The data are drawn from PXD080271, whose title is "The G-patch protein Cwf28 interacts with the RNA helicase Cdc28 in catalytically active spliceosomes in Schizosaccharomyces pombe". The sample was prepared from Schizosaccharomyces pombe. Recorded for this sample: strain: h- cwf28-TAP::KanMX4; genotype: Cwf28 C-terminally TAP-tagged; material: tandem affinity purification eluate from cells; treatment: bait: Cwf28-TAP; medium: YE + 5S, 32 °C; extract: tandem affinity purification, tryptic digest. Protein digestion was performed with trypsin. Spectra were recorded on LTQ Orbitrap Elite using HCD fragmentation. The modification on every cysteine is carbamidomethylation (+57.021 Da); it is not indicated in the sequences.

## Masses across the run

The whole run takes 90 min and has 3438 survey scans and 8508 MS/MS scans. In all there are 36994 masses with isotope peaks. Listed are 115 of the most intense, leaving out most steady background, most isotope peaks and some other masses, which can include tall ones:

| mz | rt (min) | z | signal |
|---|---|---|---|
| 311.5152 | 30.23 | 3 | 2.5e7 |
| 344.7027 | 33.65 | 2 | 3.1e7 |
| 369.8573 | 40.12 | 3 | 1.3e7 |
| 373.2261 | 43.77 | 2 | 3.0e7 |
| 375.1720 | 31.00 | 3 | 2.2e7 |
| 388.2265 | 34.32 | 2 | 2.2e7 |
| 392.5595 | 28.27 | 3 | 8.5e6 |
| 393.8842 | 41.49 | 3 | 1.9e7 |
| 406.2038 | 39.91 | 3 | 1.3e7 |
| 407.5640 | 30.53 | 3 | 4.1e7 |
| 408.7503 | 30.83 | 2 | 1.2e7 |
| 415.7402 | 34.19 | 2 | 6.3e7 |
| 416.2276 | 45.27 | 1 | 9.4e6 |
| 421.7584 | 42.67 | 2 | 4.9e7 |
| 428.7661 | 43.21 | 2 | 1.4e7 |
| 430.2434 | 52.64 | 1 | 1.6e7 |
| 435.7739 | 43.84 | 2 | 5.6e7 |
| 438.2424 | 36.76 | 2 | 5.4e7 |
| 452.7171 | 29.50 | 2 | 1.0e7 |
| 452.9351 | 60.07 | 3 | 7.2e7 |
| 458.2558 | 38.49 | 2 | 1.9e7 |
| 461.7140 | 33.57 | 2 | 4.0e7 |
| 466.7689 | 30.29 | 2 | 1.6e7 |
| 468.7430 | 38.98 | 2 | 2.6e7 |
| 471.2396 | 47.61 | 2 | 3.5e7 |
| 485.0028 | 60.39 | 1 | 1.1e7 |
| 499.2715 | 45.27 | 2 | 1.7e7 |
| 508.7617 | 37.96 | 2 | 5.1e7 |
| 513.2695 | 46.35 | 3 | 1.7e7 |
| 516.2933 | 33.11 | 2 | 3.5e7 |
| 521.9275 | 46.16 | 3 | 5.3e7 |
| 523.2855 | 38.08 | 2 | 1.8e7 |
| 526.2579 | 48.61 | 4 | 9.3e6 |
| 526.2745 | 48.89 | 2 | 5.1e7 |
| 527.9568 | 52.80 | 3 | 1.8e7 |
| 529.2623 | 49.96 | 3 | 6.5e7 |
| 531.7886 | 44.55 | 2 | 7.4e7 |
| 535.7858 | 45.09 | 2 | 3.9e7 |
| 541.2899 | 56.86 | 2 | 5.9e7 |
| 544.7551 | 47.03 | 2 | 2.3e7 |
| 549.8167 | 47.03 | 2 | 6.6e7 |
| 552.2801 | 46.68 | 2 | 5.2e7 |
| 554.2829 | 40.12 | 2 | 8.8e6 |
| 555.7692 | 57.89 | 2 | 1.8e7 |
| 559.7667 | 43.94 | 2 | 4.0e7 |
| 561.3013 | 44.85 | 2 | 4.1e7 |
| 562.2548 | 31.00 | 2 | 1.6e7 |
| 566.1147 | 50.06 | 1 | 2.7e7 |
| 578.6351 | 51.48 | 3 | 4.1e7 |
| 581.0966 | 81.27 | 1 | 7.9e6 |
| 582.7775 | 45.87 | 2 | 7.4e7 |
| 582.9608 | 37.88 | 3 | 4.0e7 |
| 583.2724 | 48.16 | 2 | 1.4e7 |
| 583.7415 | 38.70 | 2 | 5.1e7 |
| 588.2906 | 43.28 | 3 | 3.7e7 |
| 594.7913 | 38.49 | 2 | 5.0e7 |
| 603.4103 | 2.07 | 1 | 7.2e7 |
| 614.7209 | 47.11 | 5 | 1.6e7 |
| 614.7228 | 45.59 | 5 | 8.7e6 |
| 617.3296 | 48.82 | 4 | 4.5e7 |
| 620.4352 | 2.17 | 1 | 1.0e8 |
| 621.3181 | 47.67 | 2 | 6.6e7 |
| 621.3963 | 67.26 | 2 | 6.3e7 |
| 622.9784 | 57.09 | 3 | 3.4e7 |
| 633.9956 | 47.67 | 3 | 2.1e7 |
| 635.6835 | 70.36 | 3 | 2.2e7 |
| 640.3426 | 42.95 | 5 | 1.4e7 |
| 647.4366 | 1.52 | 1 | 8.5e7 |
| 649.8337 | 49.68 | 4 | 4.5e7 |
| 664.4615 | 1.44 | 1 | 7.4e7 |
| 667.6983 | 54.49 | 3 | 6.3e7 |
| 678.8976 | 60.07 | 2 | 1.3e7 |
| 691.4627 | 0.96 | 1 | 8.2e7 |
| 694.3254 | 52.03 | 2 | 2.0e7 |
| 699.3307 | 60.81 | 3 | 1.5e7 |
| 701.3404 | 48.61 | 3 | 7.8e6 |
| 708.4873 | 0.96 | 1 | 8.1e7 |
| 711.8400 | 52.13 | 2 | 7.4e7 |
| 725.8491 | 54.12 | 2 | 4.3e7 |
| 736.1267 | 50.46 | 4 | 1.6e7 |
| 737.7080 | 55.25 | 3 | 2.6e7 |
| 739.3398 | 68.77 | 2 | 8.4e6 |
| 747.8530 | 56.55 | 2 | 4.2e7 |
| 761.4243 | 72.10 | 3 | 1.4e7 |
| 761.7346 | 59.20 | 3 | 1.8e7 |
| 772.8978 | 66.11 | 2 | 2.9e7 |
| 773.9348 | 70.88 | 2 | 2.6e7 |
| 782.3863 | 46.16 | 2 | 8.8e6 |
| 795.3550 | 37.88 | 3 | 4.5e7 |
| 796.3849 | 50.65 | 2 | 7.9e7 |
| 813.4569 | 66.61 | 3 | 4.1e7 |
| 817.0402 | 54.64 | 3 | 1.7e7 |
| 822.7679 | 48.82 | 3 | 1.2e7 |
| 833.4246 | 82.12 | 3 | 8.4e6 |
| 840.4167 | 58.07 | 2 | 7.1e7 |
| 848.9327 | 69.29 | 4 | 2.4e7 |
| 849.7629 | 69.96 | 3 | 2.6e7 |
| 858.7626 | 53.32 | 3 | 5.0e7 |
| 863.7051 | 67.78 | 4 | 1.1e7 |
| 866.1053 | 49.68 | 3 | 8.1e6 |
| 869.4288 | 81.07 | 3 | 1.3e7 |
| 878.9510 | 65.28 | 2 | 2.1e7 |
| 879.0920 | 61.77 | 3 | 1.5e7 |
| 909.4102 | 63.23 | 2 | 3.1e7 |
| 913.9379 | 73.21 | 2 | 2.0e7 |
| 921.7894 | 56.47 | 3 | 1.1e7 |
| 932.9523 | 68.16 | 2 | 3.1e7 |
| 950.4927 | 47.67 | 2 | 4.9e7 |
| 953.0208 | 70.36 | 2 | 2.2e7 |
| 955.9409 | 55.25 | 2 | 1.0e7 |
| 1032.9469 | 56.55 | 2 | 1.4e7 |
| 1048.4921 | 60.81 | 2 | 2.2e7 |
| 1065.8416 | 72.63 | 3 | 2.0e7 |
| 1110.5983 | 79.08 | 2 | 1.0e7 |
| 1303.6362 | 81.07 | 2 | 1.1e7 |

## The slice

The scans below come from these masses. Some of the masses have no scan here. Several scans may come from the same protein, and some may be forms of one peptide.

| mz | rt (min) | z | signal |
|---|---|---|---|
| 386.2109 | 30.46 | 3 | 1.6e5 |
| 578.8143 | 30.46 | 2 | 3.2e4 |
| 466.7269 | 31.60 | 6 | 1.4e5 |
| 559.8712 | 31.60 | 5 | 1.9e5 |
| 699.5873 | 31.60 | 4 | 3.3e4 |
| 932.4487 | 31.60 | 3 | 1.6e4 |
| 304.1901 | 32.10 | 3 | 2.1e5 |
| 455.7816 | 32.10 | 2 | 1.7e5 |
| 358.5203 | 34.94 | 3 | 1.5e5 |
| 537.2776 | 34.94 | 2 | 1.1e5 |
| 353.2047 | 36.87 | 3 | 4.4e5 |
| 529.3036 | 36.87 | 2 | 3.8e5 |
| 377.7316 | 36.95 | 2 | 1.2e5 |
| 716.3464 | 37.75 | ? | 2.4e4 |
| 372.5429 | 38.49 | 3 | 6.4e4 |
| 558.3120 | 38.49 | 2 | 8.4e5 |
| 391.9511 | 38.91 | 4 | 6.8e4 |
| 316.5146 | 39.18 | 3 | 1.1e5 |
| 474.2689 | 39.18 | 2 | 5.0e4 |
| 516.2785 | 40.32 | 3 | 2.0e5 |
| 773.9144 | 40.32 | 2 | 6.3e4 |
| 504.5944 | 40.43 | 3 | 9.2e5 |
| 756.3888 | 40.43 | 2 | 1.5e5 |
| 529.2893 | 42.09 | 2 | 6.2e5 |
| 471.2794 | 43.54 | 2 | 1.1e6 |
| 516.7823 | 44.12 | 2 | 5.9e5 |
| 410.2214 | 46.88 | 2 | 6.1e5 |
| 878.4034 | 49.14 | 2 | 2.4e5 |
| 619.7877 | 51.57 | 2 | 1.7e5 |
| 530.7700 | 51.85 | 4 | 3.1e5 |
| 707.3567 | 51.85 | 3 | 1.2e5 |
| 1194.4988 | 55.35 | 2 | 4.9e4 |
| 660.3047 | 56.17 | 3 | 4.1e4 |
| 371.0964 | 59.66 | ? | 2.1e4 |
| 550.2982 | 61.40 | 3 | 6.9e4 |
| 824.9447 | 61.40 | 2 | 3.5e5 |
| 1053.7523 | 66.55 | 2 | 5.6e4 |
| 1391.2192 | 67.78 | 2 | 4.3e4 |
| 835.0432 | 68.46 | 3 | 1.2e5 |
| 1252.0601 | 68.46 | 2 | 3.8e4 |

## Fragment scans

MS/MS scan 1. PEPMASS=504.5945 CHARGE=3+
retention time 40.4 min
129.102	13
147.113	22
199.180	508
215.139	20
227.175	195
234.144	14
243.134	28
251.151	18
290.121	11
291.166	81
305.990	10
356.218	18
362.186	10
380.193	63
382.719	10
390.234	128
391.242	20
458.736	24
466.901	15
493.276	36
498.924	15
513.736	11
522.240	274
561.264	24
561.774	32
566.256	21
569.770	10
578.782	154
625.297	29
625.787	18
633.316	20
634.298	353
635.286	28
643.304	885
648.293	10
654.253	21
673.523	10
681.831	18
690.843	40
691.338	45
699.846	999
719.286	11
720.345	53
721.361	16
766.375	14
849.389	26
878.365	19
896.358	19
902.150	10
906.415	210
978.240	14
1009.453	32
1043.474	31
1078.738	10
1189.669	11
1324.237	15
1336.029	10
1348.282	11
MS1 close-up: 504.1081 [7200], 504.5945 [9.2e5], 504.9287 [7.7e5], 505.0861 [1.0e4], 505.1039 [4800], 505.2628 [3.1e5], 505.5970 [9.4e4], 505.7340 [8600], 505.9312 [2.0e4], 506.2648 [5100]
Annotation:
y1-H2O 129.10
y1 147.11
a2 199.18
LE-CO internal 215.14
b2 227.18
y2 234.14
LE internal 243.13
LH internal 251.15
y3 291.17
b3 356.22
ELH internal 380.19
y4 390.23
y13+++ 466.90
LELH internal 493.28
prec-NH3+++ 498.92
y10++ 522.24
b10++ 561.77
y11++ 578.78
y6 633.32
y12-H2O++ 634.30
y12++ 643.30
y13-H2O++ 690.84
y13-NH3++ 691.34
y13++ 699.85
y7 720.35
y8 849.39
y9 906.42
y10 1043.47
ID: LLELHGESQDVGSK [99%]
Protein: Small ribosomal subunit protein eS1A (rps101, Q09781)

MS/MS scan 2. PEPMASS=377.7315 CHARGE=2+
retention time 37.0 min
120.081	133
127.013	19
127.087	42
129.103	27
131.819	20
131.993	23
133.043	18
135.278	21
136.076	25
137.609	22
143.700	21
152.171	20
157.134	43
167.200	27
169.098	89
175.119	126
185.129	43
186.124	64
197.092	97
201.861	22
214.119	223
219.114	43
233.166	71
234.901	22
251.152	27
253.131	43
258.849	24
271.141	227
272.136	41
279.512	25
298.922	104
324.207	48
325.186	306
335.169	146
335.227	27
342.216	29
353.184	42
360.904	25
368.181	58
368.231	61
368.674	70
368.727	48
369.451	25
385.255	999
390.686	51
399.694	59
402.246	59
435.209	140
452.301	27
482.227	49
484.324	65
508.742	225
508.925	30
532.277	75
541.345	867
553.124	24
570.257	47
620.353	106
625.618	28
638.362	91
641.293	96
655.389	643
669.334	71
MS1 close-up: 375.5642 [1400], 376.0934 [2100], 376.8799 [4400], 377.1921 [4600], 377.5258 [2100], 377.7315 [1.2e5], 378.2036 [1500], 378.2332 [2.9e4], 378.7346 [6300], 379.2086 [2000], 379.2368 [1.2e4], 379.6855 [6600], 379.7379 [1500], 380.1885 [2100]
Annotation:
y1 175.12
a2 186.12
b2-NH3 197.09
b2 214.12
b3-H2O 253.13
b3 271.14
b4-NH3 353.18
y3-NH3 368.23
prec-H2O++ 368.73
y3 385.26
y4 484.32
y5 541.35
y6-NH3 638.36
y6 655.39
ID: VNGVPIR [99%]
Protein: Large ribosomal subunit protein eL6 (rpl6, P79071)

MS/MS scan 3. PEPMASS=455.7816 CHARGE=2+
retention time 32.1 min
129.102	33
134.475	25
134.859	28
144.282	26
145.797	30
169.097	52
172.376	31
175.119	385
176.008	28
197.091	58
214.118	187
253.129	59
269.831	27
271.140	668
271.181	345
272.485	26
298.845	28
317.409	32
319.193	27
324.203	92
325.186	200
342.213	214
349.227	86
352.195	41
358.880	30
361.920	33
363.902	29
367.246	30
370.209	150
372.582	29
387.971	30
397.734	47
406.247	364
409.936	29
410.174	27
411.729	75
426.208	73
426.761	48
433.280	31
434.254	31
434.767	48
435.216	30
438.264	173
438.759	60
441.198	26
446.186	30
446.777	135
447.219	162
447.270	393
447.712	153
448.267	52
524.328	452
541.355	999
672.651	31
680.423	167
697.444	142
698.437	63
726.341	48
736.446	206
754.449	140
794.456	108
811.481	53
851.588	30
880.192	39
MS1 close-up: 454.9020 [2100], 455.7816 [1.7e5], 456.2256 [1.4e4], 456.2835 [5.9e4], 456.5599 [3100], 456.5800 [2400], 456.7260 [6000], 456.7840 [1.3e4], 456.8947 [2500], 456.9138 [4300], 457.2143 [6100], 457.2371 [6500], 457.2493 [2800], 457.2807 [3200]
Compared with scan 2, the neutral mass is about 156.10 Da heavier. Recurring here: that scan's b2, b3 and y1. Moved by the same mass: that scan's y3 to 541.36 (y4 here), y5 to 697.44 (y6 here), y6 to 811.48 (y7 here).
Annotation:
y1 175.12
b2-NH3 197.09
b2 214.12
b3-H2O 253.13
b3 271.14
y4++ 271.18
a4 342.21
y6++ 349.23
b4-H2O 352.20
PIR internal 367.25
b4 370.21
y7-NH3++ 397.73
y7++ 406.25
prec-H2O++ 446.78
prec-NH3++ 447.27
y4-NH3 524.33
y4 541.36
y6-NH3 680.42
y6 697.44
b7 736.45
y7-NH3 794.46
y7 811.48
ID: VNGVPIRR [98%]
Protein: Large ribosomal subunit protein eL6 (rpl6, P79071)

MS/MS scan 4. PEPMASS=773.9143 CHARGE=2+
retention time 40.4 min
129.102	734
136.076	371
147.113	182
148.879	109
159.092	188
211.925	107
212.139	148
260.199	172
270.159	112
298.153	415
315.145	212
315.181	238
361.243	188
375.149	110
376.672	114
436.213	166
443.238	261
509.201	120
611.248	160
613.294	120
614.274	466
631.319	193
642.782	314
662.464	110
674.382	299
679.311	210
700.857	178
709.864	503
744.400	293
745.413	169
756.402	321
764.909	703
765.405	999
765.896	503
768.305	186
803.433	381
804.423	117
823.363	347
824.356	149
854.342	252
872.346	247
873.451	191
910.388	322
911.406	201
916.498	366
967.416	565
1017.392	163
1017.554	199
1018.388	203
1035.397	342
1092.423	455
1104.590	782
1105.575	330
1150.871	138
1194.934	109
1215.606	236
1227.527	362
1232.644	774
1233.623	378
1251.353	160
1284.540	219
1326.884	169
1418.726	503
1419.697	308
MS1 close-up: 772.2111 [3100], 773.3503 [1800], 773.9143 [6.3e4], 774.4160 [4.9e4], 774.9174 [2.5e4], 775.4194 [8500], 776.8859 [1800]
Annotation:
y1-H2O 129.10
y1 147.11
W immonium 159.09
y2 260.20
b2-NH3 298.15
WQ internal 315.15
b2 315.18
y3 361.24
b3 443.24
b5 631.32
y6 674.38
b12++ 700.86
y12++ 709.86
b6 744.40
prec-H2O++ 764.91
prec-NH3++ 765.41
y7 803.43
b7 873.45
y8 916.50
y9 1017.55
y10 1104.59
y11-NH3 1215.61
y11 1232.64
y12 1418.73
ID: KWQSTIEANQTIK [99%]
Protein: Small ribosomal subunit protein eS1A (rps101, Q09781)

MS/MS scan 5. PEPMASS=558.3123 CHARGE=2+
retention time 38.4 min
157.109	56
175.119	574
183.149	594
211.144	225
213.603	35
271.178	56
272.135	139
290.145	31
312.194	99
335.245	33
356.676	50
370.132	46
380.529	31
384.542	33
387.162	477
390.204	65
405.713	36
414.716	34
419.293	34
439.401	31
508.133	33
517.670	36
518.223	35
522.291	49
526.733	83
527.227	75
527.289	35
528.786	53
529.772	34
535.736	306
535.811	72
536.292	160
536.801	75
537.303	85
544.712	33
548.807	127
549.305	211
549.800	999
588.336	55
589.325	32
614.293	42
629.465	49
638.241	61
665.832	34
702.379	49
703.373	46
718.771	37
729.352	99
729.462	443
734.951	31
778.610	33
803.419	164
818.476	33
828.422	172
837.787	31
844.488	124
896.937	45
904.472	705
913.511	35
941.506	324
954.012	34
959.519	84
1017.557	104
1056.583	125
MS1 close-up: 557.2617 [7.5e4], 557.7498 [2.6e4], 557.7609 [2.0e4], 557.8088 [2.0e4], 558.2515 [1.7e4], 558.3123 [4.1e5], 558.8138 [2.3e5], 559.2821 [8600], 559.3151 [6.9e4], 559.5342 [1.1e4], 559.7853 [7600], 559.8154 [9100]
Annotation:
y1-H2O 157.11
y1 175.12
y2-NH3 271.18
b2 272.14
b3-NH3 370.13
b3 387.16
b7-H2O++ 405.71
b7++ 414.72
prec-H2O++ 549.31
prec-NH3++ 549.80
b6 729.35
y6 729.46
b7 828.42
y7 844.49
a8 913.51
b8 941.51
y8 959.52
ID: RDDQITVIR [99%]
Protein: Large ribosomal subunit protein uL24 (rpl26, P78946)

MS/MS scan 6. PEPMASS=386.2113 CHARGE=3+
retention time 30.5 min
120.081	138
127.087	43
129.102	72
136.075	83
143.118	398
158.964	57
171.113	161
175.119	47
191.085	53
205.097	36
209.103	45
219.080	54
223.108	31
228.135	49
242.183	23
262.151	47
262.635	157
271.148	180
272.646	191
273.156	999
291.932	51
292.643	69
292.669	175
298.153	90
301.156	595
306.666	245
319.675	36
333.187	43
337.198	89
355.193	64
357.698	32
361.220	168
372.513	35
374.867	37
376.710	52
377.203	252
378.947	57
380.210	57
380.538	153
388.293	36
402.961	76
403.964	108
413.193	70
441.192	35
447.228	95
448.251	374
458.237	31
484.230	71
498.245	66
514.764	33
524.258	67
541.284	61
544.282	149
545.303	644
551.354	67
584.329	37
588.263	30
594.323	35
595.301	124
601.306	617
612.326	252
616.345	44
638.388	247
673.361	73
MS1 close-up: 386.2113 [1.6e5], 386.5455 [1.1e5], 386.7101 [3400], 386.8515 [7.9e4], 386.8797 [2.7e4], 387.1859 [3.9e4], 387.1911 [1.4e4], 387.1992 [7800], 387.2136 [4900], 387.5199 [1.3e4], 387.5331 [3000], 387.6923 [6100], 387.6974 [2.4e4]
Annotation:
F immonium 120.08
y1 175.12
FG internal 205.10
AH internal 209.10
b5-NH3++ 262.64
b5++ 271.15
y5++ 273.16
b6-NH3++ 298.15
b6++ 306.67
b3 337.20
b7++ 355.19
y3 361.22
prec-H2O+++ 380.21
prec-NH3+++ 380.54
AHFG internal 413.19
y4 448.25
y10++ 514.76
b5-NH3 524.26
b5 541.28
y5 545.30
a6 584.33
b6-NH3 595.30
b6 612.33
y6 616.35
y7 673.36
ID: KAHFGAPSSVR [99%]
Protein: Large ribosomal subunit protein uL24 (rpl26, P78946)

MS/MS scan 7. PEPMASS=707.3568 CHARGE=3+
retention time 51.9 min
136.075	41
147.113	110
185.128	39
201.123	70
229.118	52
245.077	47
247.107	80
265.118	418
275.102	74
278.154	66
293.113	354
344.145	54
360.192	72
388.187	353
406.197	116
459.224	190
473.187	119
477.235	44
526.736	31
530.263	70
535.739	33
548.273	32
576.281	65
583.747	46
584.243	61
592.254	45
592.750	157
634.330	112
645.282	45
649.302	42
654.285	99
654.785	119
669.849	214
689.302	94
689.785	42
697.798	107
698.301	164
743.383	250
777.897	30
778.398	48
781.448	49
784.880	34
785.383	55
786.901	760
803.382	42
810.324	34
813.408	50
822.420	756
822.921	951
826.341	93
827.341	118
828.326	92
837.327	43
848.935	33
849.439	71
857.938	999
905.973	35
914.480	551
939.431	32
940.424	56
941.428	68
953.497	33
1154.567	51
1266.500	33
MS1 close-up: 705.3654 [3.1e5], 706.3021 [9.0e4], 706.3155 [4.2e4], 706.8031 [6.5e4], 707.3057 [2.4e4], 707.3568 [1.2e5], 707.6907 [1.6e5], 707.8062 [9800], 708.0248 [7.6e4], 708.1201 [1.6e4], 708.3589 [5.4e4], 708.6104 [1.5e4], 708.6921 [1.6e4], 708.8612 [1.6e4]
Annotation:
Y immonium 136.08
y1 147.11
LA internal 185.13
LS internal 201.12
a2 265.12
b2-H2O 275.10
y2 278.15
b2 293.11
b3-H2O 388.19
b3 406.20
b4-H2O 459.22
b4 477.24
b5-H2O 530.26
b5 548.27
y11++ 634.33
y12++ 669.85
y13++ 743.38
y14-H2O++ 777.90
y14-H2O++ M+1 778.40
y6 781.45
y14++ 786.90
y15-H2O++ 813.41
y15++ 822.42
y15++ M+1 822.92
y16-H2O++ 848.94
y16++ 857.94
y17-NH3++ 905.97
y17++ 914.48
y8 953.50
y10 1154.57
ID: EYLAASFALSNGDRPHLMK [99%]
Protein: Large ribosomal subunit protein eL6 (rpl6, P79071)

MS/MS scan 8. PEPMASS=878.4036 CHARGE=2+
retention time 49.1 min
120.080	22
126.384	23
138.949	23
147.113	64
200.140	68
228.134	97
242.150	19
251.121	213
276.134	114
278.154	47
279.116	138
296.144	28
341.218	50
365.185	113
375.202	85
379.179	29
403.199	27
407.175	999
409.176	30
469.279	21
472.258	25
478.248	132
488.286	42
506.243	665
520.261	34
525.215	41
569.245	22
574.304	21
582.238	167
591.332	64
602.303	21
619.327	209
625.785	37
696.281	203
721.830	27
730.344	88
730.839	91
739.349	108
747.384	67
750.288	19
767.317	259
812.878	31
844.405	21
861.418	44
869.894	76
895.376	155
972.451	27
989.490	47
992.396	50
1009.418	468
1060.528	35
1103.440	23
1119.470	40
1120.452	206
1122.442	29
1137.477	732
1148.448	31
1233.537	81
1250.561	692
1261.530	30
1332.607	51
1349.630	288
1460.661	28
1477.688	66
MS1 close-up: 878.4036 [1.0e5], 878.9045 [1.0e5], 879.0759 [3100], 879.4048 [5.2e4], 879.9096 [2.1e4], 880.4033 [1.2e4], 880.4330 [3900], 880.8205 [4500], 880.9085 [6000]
Annotation:
F immonium 120.08
y1 147.11
QV-CO internal 200.14
QV internal 228.13
IQ internal 242.15
a2 251.12
FQ internal 276.13
y2 278.15
b2 279.12
QVI internal 341.22
y3 365.19
FQV internal 375.20
a3 379.18
b3 407.18
QVIQ internal 469.28
a4 478.25
FQVI internal 488.29
b4 506.24
y4 525.22
y10++ 569.25
y5 582.24
a5 591.33
b5-NH3 602.30
b5 619.33
y11++ 625.79
y6 696.28
y13-H2O++ 730.34
y13-NH3++ 730.84
y13++ 739.35
b6 747.38
y7-NH3 750.29
y7 767.32
y14++ 812.88
b7-NH3 844.41
prec-NH3++ 869.89
y8 895.38
b8-NH3 972.45
b8 989.49
y9-NH3 992.40
y9 1009.42
b9 1060.53
y10-H2O 1119.47
y10-NH3 1120.45
y10 1137.48
y11-NH3 1233.54
y11 1250.56
y12-NH3 1332.61
y12 1349.63
y13 1477.69
ID: MFQVIQNQANGCSMK [99%]
Protein: Small ribosomal subunit protein eS1A (rps101, Q09781)

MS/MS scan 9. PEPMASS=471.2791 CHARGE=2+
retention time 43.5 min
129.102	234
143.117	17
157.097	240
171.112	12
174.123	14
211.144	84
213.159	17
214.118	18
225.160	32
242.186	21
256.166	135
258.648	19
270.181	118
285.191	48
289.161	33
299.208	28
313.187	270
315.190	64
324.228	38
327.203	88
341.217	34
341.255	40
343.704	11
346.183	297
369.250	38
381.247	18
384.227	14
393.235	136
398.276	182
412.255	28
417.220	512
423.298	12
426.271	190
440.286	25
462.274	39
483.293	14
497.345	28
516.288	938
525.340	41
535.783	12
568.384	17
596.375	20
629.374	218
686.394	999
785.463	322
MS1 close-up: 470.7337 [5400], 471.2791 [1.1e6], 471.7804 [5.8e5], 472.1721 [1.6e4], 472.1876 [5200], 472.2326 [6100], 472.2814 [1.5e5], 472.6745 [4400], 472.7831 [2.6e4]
Annotation:
a2 129.10
GI-CO internal 143.12
b2 157.10
GI internal 171.11
IV internal 213.16
b3 256.17
y6++ 258.65
VGI internal 270.18
a4 285.19
y3 289.16
b4 313.19
y7++ 315.19
GIVA internal 341.22
y8++ 343.70
y4 346.18
VVGI internal 369.25
y9++ 393.24
a5 398.28
y5 417.22
b5 426.27
prec-H2O++ 462.27
a6 497.35
y6 516.29
b6 525.34
a7 568.38
b7 596.38
y7 629.37
y8 686.39
y9 785.46
ID: GVVGIVAGGGR [99%]
Protein: Large ribosomal subunit protein uL2C (rpl803, P0CT72)

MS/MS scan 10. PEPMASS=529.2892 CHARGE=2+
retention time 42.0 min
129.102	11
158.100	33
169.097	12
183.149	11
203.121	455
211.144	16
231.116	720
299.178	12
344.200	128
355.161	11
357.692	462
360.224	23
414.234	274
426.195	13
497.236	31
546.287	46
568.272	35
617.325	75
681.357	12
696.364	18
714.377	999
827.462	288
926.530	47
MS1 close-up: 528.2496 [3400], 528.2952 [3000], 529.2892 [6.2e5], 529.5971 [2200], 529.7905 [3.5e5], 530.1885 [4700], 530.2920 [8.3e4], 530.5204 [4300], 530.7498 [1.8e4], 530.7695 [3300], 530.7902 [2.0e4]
Annotation:
y1-H2O 129.10
PA internal 169.10
LP-CO internal 183.15
a2 203.12
LP internal 211.14
b2 231.12
b3 344.20
PAGE internal 355.16
y8++ 357.69
y4 360.22
y9++ 414.23
PAGEA internal 426.20
PAGEAA internal 497.24
y6 546.29
y7 617.33
y8-H2O 696.36
y8 714.38
y9 827.46
y10 926.53
ID: MVLPAGEAAAK [99%]
Protein: Large ribosomal subunit protein eL6 (rpl6, P79071)

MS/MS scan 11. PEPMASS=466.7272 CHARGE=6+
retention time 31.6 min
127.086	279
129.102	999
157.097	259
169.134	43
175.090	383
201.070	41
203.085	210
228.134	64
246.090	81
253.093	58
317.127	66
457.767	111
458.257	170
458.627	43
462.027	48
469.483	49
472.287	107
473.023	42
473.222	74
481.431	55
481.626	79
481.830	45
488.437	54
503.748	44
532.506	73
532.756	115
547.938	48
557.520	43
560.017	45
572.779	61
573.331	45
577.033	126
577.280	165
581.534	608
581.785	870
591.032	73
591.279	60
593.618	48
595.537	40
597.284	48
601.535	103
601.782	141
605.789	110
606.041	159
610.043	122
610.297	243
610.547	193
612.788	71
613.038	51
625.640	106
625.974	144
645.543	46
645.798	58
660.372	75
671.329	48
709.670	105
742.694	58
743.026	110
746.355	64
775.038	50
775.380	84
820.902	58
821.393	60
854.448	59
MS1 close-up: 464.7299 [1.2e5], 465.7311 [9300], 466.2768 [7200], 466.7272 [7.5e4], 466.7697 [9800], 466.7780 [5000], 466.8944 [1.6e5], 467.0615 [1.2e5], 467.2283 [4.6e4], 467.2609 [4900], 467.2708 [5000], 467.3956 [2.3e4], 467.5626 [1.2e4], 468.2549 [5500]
Annotation:
a2 129.10
b2 157.10
b3 228.13
AMN internal 317.13
y4 472.29
b5 473.22
y5 573.33
y18+++ 625.64
y18+++ M+1 625.97
y6 660.37
y19+++ 671.33
y20+++ 709.67
y21+++ 742.69
y21+++ M+1 743.03
y22+++ 775.04
y22+++ M+1 775.38
y16++ 820.90
y8 854.45
ID: GVAMNPVDHPHGGGNHQHVGHSTTVPR [90%]
Protein: Large ribosomal subunit protein uL2C (rpl803, P0CT72)

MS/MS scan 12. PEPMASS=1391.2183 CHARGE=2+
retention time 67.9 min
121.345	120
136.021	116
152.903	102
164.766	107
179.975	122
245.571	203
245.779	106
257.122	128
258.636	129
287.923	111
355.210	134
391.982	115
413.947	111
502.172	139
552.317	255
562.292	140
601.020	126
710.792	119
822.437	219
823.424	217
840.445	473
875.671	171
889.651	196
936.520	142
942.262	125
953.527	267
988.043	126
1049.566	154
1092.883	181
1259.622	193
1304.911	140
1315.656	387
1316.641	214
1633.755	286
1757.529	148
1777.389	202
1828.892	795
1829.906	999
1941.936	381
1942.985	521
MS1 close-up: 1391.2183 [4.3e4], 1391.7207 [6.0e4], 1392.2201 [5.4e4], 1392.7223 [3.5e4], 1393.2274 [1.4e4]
Annotation:
b3 257.12
b9-H2O 822.44
b9-NH3 823.42
b9 840.45
b10 953.53
y12 1315.66
y17 1828.89
y17 M+1 1829.91
y18 1941.94
ID: NAALTVGNVLPVGEMPEGTIISNVEEK [60%]
Protein: Large ribosomal subunit protein uL2C (rpl803, P0CT72), if the peptide is right

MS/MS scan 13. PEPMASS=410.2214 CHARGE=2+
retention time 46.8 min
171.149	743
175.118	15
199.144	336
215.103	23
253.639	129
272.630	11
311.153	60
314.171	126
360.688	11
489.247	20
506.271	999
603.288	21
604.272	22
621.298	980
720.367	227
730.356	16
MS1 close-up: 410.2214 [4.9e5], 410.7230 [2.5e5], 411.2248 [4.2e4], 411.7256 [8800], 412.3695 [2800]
Annotation:
a2 171.15
y1 175.12
b2 199.14
VD internal 215.10
y4++ 253.64
y5++ 311.15
b3 314.17
y6++ 360.69
y4-NH3 489.25
y4 506.27
y5-H2O 603.29
y5-NH3 604.27
y5 621.30
y6 720.37
ID: VVDPFSR [98%]
Protein: Small ribosomal subunit protein eS1A (rps101, Q09781) (or a close relative)

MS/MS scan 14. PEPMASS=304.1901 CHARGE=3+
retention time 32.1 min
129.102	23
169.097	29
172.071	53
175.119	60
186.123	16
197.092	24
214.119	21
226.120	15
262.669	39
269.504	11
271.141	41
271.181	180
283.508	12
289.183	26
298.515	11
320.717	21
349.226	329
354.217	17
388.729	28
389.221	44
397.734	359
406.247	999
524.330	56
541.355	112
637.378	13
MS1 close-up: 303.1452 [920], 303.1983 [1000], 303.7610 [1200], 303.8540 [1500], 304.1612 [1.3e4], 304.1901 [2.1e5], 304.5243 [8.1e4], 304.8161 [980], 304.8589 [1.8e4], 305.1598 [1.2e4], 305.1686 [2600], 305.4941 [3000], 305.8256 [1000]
Same neutral mass as scan 3, at another charge and at about the same time. Shared peaks include scan 3's b2, b3, y1, y4, y4++, y6++ and y7++.
Annotation:
NG internal 172.07
y1 175.12
a2 186.12
b2-NH3 197.09
b2 214.12
y4-NH3++ 262.67
b3 271.14
y4++ 271.18
prec-NH3+++ 298.52
y5++ 320.72
y6++ 349.23
y7-NH3++ 397.73
y7++ 406.25
y4-NH3 524.33
y4 541.36
ID: VNGVPIRR [99%]
Protein: Large ribosomal subunit protein eL6 (rpl6, P79071)

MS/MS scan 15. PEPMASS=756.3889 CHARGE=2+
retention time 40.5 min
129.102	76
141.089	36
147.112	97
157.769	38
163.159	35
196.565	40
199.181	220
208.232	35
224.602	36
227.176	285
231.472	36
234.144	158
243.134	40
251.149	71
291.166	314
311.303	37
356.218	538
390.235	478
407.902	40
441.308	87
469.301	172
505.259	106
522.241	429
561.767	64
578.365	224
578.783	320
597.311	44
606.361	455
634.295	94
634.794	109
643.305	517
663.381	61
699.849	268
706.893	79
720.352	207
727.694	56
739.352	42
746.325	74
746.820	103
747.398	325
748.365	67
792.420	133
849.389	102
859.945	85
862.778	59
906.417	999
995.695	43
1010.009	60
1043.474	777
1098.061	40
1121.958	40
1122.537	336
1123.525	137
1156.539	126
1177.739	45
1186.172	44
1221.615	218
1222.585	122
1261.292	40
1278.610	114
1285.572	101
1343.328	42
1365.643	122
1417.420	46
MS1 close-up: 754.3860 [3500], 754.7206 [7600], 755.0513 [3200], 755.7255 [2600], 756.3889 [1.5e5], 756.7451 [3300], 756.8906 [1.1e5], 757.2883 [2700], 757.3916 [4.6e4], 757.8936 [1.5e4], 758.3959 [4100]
The same neutral mass as scan 1, in a different charge state and at about the same time. The peaks in common include that scan's y7, y8, y9, y10, y10++, y11++, y12++ and y13++.
Annotation:
y1-H2O 129.10
y1 147.11
a2 199.18
b2 227.18
y2 234.14
LE internal 243.13
LH internal 251.15
y3 291.17
b3 356.22
y4 390.24
a4 441.31
b4 469.30
y5 505.26
y10++ 522.24
b10++ 561.77
a5 578.37
y11++ 578.78
b5 606.36
y12-H2O++ 634.30
y12-NH3++ 634.79
y12++ 643.31
b6 663.38
y13++ 699.85
y7 720.35
b7 792.42
y8 849.39
y9 906.42
y10 1043.47
b10 1122.54
b11 1221.62
ID: LLELHGESQDVGSK [99%]
Protein: Small ribosomal subunit protein eS1A (rps101, Q09781)

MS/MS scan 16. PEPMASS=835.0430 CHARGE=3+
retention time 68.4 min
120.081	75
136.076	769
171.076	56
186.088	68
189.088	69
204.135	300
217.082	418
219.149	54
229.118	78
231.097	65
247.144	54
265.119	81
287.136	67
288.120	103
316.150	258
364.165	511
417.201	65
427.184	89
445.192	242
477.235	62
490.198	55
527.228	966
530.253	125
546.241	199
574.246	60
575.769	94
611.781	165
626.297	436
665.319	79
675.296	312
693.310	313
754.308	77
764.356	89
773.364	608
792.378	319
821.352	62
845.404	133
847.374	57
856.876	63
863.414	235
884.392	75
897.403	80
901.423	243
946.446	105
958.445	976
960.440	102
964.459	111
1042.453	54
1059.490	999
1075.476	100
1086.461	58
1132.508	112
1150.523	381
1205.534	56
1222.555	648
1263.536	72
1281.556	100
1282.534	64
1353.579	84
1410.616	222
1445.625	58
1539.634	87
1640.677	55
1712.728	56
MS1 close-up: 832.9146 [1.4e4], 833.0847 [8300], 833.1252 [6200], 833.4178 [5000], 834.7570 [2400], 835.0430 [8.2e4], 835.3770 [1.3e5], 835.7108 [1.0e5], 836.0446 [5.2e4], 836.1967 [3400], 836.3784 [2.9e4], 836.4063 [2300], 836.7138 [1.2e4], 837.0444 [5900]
Annotation:
F immonium 120.08
Y immonium 136.08
GQ internal 186.09
a2 189.09
y2 204.14
b2 217.08
FV-CO internal 219.15
VE internal 229.12
ET internal 231.10
FV internal 247.14
YT internal 265.12
TGQ internal 287.14
TEG internal 288.12
b3 316.15
y3 364.17
a4 417.20
b4-H2O 427.18
b4 445.19
VETF internal 477.24
y4 527.23
y9++ 530.25
b5 546.24
y10++ 611.78
y5 626.30
b6-H2O 675.30
b6 693.31
y6 773.36
b7 792.38
b8-H2O 845.40
y15-H2O++ 847.37
b8 863.41
y7-NH3 884.39
y16-NH3++ 897.40
y7 901.42
b9-H2O 946.45
y8 958.45
b9 964.46
y9 1059.49
b11-H2O 1132.51
b11 1150.52
y10-NH3 1205.53
y10 1222.56
b12 1281.56
y12 1410.62
ID: TDVETFVATEGMYTGQFVYCGK [99%]
Protein: Large ribosomal subunit protein uL2C (rpl803, P0CT72)

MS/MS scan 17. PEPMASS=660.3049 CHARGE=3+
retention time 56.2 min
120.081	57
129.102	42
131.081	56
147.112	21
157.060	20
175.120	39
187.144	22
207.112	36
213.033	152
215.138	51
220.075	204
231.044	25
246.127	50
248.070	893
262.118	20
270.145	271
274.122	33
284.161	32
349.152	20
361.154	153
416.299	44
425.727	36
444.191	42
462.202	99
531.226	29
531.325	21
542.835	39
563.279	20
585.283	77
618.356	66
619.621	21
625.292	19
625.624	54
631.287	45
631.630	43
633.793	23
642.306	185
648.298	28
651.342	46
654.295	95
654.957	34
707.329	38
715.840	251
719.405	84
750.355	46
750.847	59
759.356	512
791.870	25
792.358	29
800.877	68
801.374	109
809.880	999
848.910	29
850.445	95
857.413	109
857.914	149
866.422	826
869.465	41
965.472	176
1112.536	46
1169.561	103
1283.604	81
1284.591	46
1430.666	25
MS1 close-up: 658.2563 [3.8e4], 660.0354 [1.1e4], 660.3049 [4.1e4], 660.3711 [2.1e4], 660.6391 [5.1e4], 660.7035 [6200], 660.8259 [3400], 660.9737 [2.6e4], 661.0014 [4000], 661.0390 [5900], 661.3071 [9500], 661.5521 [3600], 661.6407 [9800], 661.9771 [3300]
Annotation:
F immonium 120.08
y1 175.12
LT-CO internal 187.14
LT internal 215.14
a2 220.08
CL-CO internal 246.13
b2 248.07
FN internal 262.12
CL internal 274.12
SFN internal 349.15
b3 361.15
y3 416.30
y7++ 425.73
b4-H2O 444.19
b4 462.20
b5-H2O 531.23
y4 531.33
y10++ 585.28
y5 618.36
y11-NH3++ 633.79
y11++ 642.31
prec-H2O+++ 654.30
y12-NH3++ 707.33
y12++ 715.84
y6 719.41
y13-H2O++ 750.36
y13-NH3++ 750.85
y13++ 759.36
y14-H2O++ 800.88
y14-NH3++ 801.37
y14++ 809.88
y7 850.45
y15-H2O++ 857.41
y15-NH3++ 857.91
y15++ 866.42
y8 965.47
y9 1112.54
y10 1169.56
y11 1283.60
y12 1430.67
ID: SCLTSFNGFDMTSDKLR [99%]
Protein: Small ribosomal subunit protein eS1A (rps101, Q09781)

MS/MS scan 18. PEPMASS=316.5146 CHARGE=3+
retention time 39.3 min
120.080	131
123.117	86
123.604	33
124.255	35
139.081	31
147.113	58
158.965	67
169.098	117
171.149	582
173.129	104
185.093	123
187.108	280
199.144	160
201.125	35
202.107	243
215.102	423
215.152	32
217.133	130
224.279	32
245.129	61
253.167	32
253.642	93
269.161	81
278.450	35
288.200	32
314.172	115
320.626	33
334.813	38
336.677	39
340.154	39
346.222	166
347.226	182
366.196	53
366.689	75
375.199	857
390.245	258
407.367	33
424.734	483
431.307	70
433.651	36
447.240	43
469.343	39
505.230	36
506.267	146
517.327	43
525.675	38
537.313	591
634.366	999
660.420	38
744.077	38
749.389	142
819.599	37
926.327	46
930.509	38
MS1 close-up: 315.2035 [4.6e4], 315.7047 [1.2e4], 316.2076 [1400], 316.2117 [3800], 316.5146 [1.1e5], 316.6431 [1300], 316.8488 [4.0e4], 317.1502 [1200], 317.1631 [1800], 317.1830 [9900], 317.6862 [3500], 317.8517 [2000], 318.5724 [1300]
Relative to scan 13, this peptide measures about 128.09 Da heavier. Recurring here: scan 13's b2 and b3. Moved by the same mass, divided by the ion's charge: that scan's y4 to 634.37 (y5 here), y5 to 749.39 (y6 here), y5++ to 375.20 (y6++ here), y6++ to 424.73 (y7++ here).
Annotation:
F immonium 120.08
y1 147.11
a2 171.15
VD-CO internal 187.11
b2 199.14
VD internal 215.10
PF-CO internal 217.13
PF internal 245.13
y4++ 269.16
b3 314.17
y6-H2O++ 366.20
y6-NH3++ 366.69
y6++ 375.20
y3 390.25
y7++ 424.73
y4 537.31
y5 634.37
y6 749.39
ID: VVDPFSRK [99%]
Protein: Small ribosomal subunit protein eS1A (rps101, Q09781) (or a close relative)

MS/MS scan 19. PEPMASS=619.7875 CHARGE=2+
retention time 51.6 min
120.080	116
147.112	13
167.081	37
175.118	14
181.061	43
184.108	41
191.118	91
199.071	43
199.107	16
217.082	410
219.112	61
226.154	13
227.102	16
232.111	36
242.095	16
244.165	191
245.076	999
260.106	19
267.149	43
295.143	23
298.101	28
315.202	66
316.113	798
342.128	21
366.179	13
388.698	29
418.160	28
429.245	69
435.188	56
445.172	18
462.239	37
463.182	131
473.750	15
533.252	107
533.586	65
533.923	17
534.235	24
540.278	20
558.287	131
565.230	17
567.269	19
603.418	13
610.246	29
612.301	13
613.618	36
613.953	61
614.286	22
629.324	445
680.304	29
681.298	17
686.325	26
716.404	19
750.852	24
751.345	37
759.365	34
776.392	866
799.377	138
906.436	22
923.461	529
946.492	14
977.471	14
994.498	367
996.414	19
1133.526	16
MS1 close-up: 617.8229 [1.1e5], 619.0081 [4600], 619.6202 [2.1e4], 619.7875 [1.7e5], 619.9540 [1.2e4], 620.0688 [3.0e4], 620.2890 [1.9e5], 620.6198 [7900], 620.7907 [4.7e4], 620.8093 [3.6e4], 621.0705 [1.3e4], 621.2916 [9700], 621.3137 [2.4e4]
Annotation:
F immonium 120.08
y1 147.11
AF-CO internal 191.12
a2 217.08
AF internal 219.11
y2-H2O 226.15
y2 244.17
b2 245.08
FF-CO internal 267.15
FF internal 295.14
b3-H2O 298.10
y3 315.20
b3 316.11
AFF internal 366.18
y7++ 388.70
y4 429.25
a4 435.19
b4-H2O 445.17
y8++ 462.24
b4 463.18
y5-H2O 540.28
y5 558.29
b5 610.25
y6-NH3 612.30
y6 629.32
y7-NH3 759.37
y7 776.39
y8-NH3 906.44
y8 923.46
y9-NH3 977.47
y9 994.50
ID: DEAFFAENAPK [99%]
Protein: Large ribosomal subunit protein eL6 (rpl6, P79071)

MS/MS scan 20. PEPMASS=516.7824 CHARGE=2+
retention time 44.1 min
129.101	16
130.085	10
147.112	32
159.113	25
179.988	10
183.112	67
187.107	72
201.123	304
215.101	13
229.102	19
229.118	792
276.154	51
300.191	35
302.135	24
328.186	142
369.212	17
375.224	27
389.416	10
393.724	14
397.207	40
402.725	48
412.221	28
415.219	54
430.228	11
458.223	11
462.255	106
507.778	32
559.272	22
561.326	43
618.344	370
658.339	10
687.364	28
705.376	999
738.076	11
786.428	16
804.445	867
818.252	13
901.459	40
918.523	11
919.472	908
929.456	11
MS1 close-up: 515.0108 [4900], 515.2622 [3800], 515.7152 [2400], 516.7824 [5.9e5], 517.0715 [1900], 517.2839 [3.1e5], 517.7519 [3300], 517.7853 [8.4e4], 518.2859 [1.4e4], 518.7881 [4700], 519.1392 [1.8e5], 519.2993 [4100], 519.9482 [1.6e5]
Annotation:
y1-H2O 129.10
y1-NH3 130.09
y1 147.11
VS-CO internal 159.11
VS internal 187.11
a2 201.12
DV internal 215.10
b2 229.12
y2 276.15
a3 300.19
DVS internal 302.14
b3 328.19
y3 375.22
y8-H2O++ 393.72
b4-H2O 397.21
y8++ 402.73
b4 415.22
y4 462.26
prec-H2O++ 507.78
y5 561.33
y6 618.34
b7 658.34
y7-H2O 687.36
y7 705.38
y8-H2O 786.43
y8 804.45
y9-H2O 901.46
y9 919.47
ID: IDVSGVSVEK [99%]
Protein: Large ribosomal subunit protein eL6 (rpl6, P79071)

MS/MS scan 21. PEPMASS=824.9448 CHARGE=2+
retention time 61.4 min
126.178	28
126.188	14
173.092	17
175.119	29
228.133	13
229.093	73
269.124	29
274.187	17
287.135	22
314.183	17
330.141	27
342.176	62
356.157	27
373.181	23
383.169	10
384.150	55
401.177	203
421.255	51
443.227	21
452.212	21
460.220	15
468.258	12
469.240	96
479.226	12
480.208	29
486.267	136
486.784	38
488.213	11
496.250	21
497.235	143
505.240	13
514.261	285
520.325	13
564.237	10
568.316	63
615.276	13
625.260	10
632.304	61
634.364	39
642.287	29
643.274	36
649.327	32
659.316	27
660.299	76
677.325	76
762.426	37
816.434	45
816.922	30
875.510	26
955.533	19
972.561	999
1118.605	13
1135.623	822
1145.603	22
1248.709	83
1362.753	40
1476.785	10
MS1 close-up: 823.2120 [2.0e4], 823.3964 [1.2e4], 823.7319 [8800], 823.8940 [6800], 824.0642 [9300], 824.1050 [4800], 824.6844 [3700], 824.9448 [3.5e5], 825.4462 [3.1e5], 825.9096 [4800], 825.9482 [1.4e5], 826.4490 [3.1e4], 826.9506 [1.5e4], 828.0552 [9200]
Annotation:
b2 173.09
y1 175.12
NI internal 228.13
NN internal 229.09
b3-H2O 269.12
y2 274.19
b3 287.14
TNN internal 330.14
NNI internal 342.18
a4 373.18
b4-H2O 383.17
b4-NH3 384.15
b4 401.18
y3 421.26
TNNI internal 443.23
a5 486.27
y8++ 486.78
b5-H2O 496.25
b5-NH3 497.24
NNIY internal 505.24
b5 514.26
y4 520.33
y9++ 568.32
y5 634.36
a6 649.33
b6-H2O 659.32
b6-NH3 660.30
b6 677.33
y6 762.43
prec-NH3++ 816.43
y7 875.51
y8-NH3 955.53
y8 972.56
y9-NH3 1118.61
y9 1135.62
y10 1248.71
y11 1362.75
y12 1476.79
ID: ATNNIYPLQNVFVR [99%]
Protein: Small ribosomal subunit protein eS1A (rps101, Q09781)

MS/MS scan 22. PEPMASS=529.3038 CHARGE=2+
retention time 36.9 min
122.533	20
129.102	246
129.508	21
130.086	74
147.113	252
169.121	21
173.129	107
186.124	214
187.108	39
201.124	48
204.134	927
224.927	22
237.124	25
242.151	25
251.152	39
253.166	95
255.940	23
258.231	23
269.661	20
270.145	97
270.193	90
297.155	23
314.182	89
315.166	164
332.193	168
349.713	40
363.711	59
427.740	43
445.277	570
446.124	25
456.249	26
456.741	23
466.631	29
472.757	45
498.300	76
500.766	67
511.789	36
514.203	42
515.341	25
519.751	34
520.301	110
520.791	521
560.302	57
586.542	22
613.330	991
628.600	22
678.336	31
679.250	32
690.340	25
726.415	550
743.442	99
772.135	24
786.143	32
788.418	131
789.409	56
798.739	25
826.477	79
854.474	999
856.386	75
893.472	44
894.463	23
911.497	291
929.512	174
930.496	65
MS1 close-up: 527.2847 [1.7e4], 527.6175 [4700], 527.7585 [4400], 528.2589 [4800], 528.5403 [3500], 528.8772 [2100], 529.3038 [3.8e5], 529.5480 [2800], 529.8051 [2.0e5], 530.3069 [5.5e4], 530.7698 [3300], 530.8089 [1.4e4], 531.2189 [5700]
Annotation:
y1-H2O 129.10
y1-NH3 130.09
y1 147.11
y2-H2O 186.12
y2-NH3 187.11
y2 204.13
IQ internal 242.15
b2-NH3 253.17
b2 270.19
y3-H2O 314.18
y3-NH3 315.17
y3 332.19
b6++ 363.71
b7++ 427.74
y4 445.28
b8++ 456.25
y8++ 472.76
b4 498.30
prec-H2O++ 520.30
prec-NH3++ 520.79
y5 560.30
b5 613.33
b6 726.42
y7 788.42
a7 826.48
b7 854.47
b8-NH3 894.46
b8 911.50
ID: LRVEDIQGK [99%]
Protein: Small ribosomal subunit protein eS1A (rps101, Q09781) (or a close relative)

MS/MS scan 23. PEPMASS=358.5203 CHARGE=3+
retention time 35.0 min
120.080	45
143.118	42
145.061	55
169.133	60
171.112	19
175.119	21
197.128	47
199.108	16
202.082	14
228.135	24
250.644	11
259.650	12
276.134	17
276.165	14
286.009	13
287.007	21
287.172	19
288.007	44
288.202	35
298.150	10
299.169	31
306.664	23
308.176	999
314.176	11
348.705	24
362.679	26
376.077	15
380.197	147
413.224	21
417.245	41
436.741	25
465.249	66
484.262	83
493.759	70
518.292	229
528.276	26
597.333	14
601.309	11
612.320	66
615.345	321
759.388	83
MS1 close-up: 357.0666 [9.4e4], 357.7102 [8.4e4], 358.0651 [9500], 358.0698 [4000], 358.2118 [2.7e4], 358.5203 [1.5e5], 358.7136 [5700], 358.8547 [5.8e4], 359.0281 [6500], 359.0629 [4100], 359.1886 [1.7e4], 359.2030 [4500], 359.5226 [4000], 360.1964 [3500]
Annotation:
F immonium 120.08
b2 145.06
y1 175.12
b3 202.08
GGI internal 228.14
y2 276.17
y5-NH3++ 298.15
y5++ 306.66
y6++ 380.20
y3 413.22
y7++ 436.74
y8++ 465.25
y4 484.26
y9++ 493.76
y5 612.32
y6 759.39
ID: SGGIFQAHTR [99%]
Protein: Large ribosomal subunit protein uL2C (rpl803, P0CT72)

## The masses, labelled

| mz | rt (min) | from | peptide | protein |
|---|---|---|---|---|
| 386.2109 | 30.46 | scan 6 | KAHFGAPSSVR | rpl26 |
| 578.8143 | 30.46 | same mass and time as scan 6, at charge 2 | KAHFGAPSSVR | rpl26 |
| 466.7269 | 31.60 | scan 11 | GVAMNPVDHPHGGGNHQHVGHSTTVPR | rpl803 |
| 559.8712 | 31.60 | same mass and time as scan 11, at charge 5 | GVAMNPVDHPHGGGNHQHVGHSTTVPR | rpl803 |
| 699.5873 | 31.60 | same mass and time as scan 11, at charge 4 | GVAMNPVDHPHGGGNHQHVGHSTTVPR | rpl803 |
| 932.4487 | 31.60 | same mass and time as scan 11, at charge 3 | GVAMNPVDHPHGGGNHQHVGHSTTVPR | rpl803 |
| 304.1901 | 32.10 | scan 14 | VNGVPIRR | rpl6 |
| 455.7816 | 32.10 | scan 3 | VNGVPIRR | rpl6 |
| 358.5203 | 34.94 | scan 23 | SGGIFQAHTR | rpl803 |
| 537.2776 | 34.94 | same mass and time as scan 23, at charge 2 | SGGIFQAHTR | rpl803 |
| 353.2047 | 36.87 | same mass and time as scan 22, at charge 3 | LRVEDIQGK | rps101 (or a close relative) |
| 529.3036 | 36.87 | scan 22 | LRVEDIQGK | rps101 (or a close relative) |
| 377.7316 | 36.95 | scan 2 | VNGVPIR | rpl6 |
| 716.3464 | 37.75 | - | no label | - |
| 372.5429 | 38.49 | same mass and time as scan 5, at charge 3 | RDDQITVIR | rpl26 |
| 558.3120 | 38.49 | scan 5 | RDDQITVIR | rpl26 |
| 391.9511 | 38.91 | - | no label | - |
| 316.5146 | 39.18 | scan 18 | VVDPFSRK | rps101 (or a close relative) |
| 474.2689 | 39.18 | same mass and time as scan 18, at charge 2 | VVDPFSRK | rps101 (or a close relative) |
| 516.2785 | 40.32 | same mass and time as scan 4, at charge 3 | KWQSTIEANQTIK | rps101 |
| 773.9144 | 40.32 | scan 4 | KWQSTIEANQTIK | rps101 |
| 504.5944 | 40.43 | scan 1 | LLELHGESQDVGSK | rps101 |
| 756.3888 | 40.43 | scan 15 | LLELHGESQDVGSK | rps101 |
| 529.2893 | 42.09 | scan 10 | MVLPAGEAAAK | rpl6 |
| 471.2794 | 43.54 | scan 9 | GVVGIVAGGGR | rpl803 |
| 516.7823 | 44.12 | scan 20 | IDVSGVSVEK | rpl6 |
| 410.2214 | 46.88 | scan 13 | VVDPFSR | rps101 (or a close relative) |
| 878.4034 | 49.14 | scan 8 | MFQVIQNQANGCSMK | rps101 |
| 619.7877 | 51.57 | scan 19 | DEAFFAENAPK | rpl6 |
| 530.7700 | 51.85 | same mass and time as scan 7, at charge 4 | EYLAASFALSNGDRPHLMK | rpl6 |
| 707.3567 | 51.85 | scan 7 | EYLAASFALSNGDRPHLMK | rpl6 |
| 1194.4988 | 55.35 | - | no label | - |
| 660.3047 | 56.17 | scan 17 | SCLTSFNGFDMTSDKLR | rps101 |
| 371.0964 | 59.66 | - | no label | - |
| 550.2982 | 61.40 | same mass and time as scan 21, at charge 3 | ATNNIYPLQNVFVR | rps101 |
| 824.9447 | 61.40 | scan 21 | ATNNIYPLQNVFVR | rps101 |
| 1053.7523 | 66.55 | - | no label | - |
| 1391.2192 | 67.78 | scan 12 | NAALTVGNVLPVGEMPEGTIISNVEEK (uncertain) | rpl803, if the peptide is right |
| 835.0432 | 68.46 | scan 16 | TDVETFVATEGMYTGQFVYCGK | rpl803 |
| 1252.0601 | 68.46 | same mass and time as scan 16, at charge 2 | TDVETFVATEGMYTGQFVYCGK | rpl803 |

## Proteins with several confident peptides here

- Scans 1, 4, 8, 13, 15, 17, 18, 21 and 22: 8 peptides of Small ribosomal subunit protein eS1A (rps101, Q09781). These scans cover residues 20-27, 86-111, 116-128, 168-182, 200-213 and 228-241 of its 252 residues. 3 of the peptides could also come from a close relative.
- Scans 2, 3, 7, 10, 14, 19 and 20: 6 peptides of Large ribosomal subunit protein eL6 (rpl6, P79071). These scans cover residues 16-26, 88-95, 109-118, 136-146 and 176-194 of its 195 residues.
- Scans 5 and 6: 2 peptides of Large ribosomal subunit protein uL24 (rpl26, P78946). These scans cover residues 16-26 and 51-59 of its 126 residues.
- Scans 9, 11, 16 and 23: 4 peptides of Large ribosomal subunit protein uL2C (rpl803, P0CT72). These scans cover residues 11-20, 70-91, 163-173 and 200-226 of its 253 residues. Scan 12 may belong here too.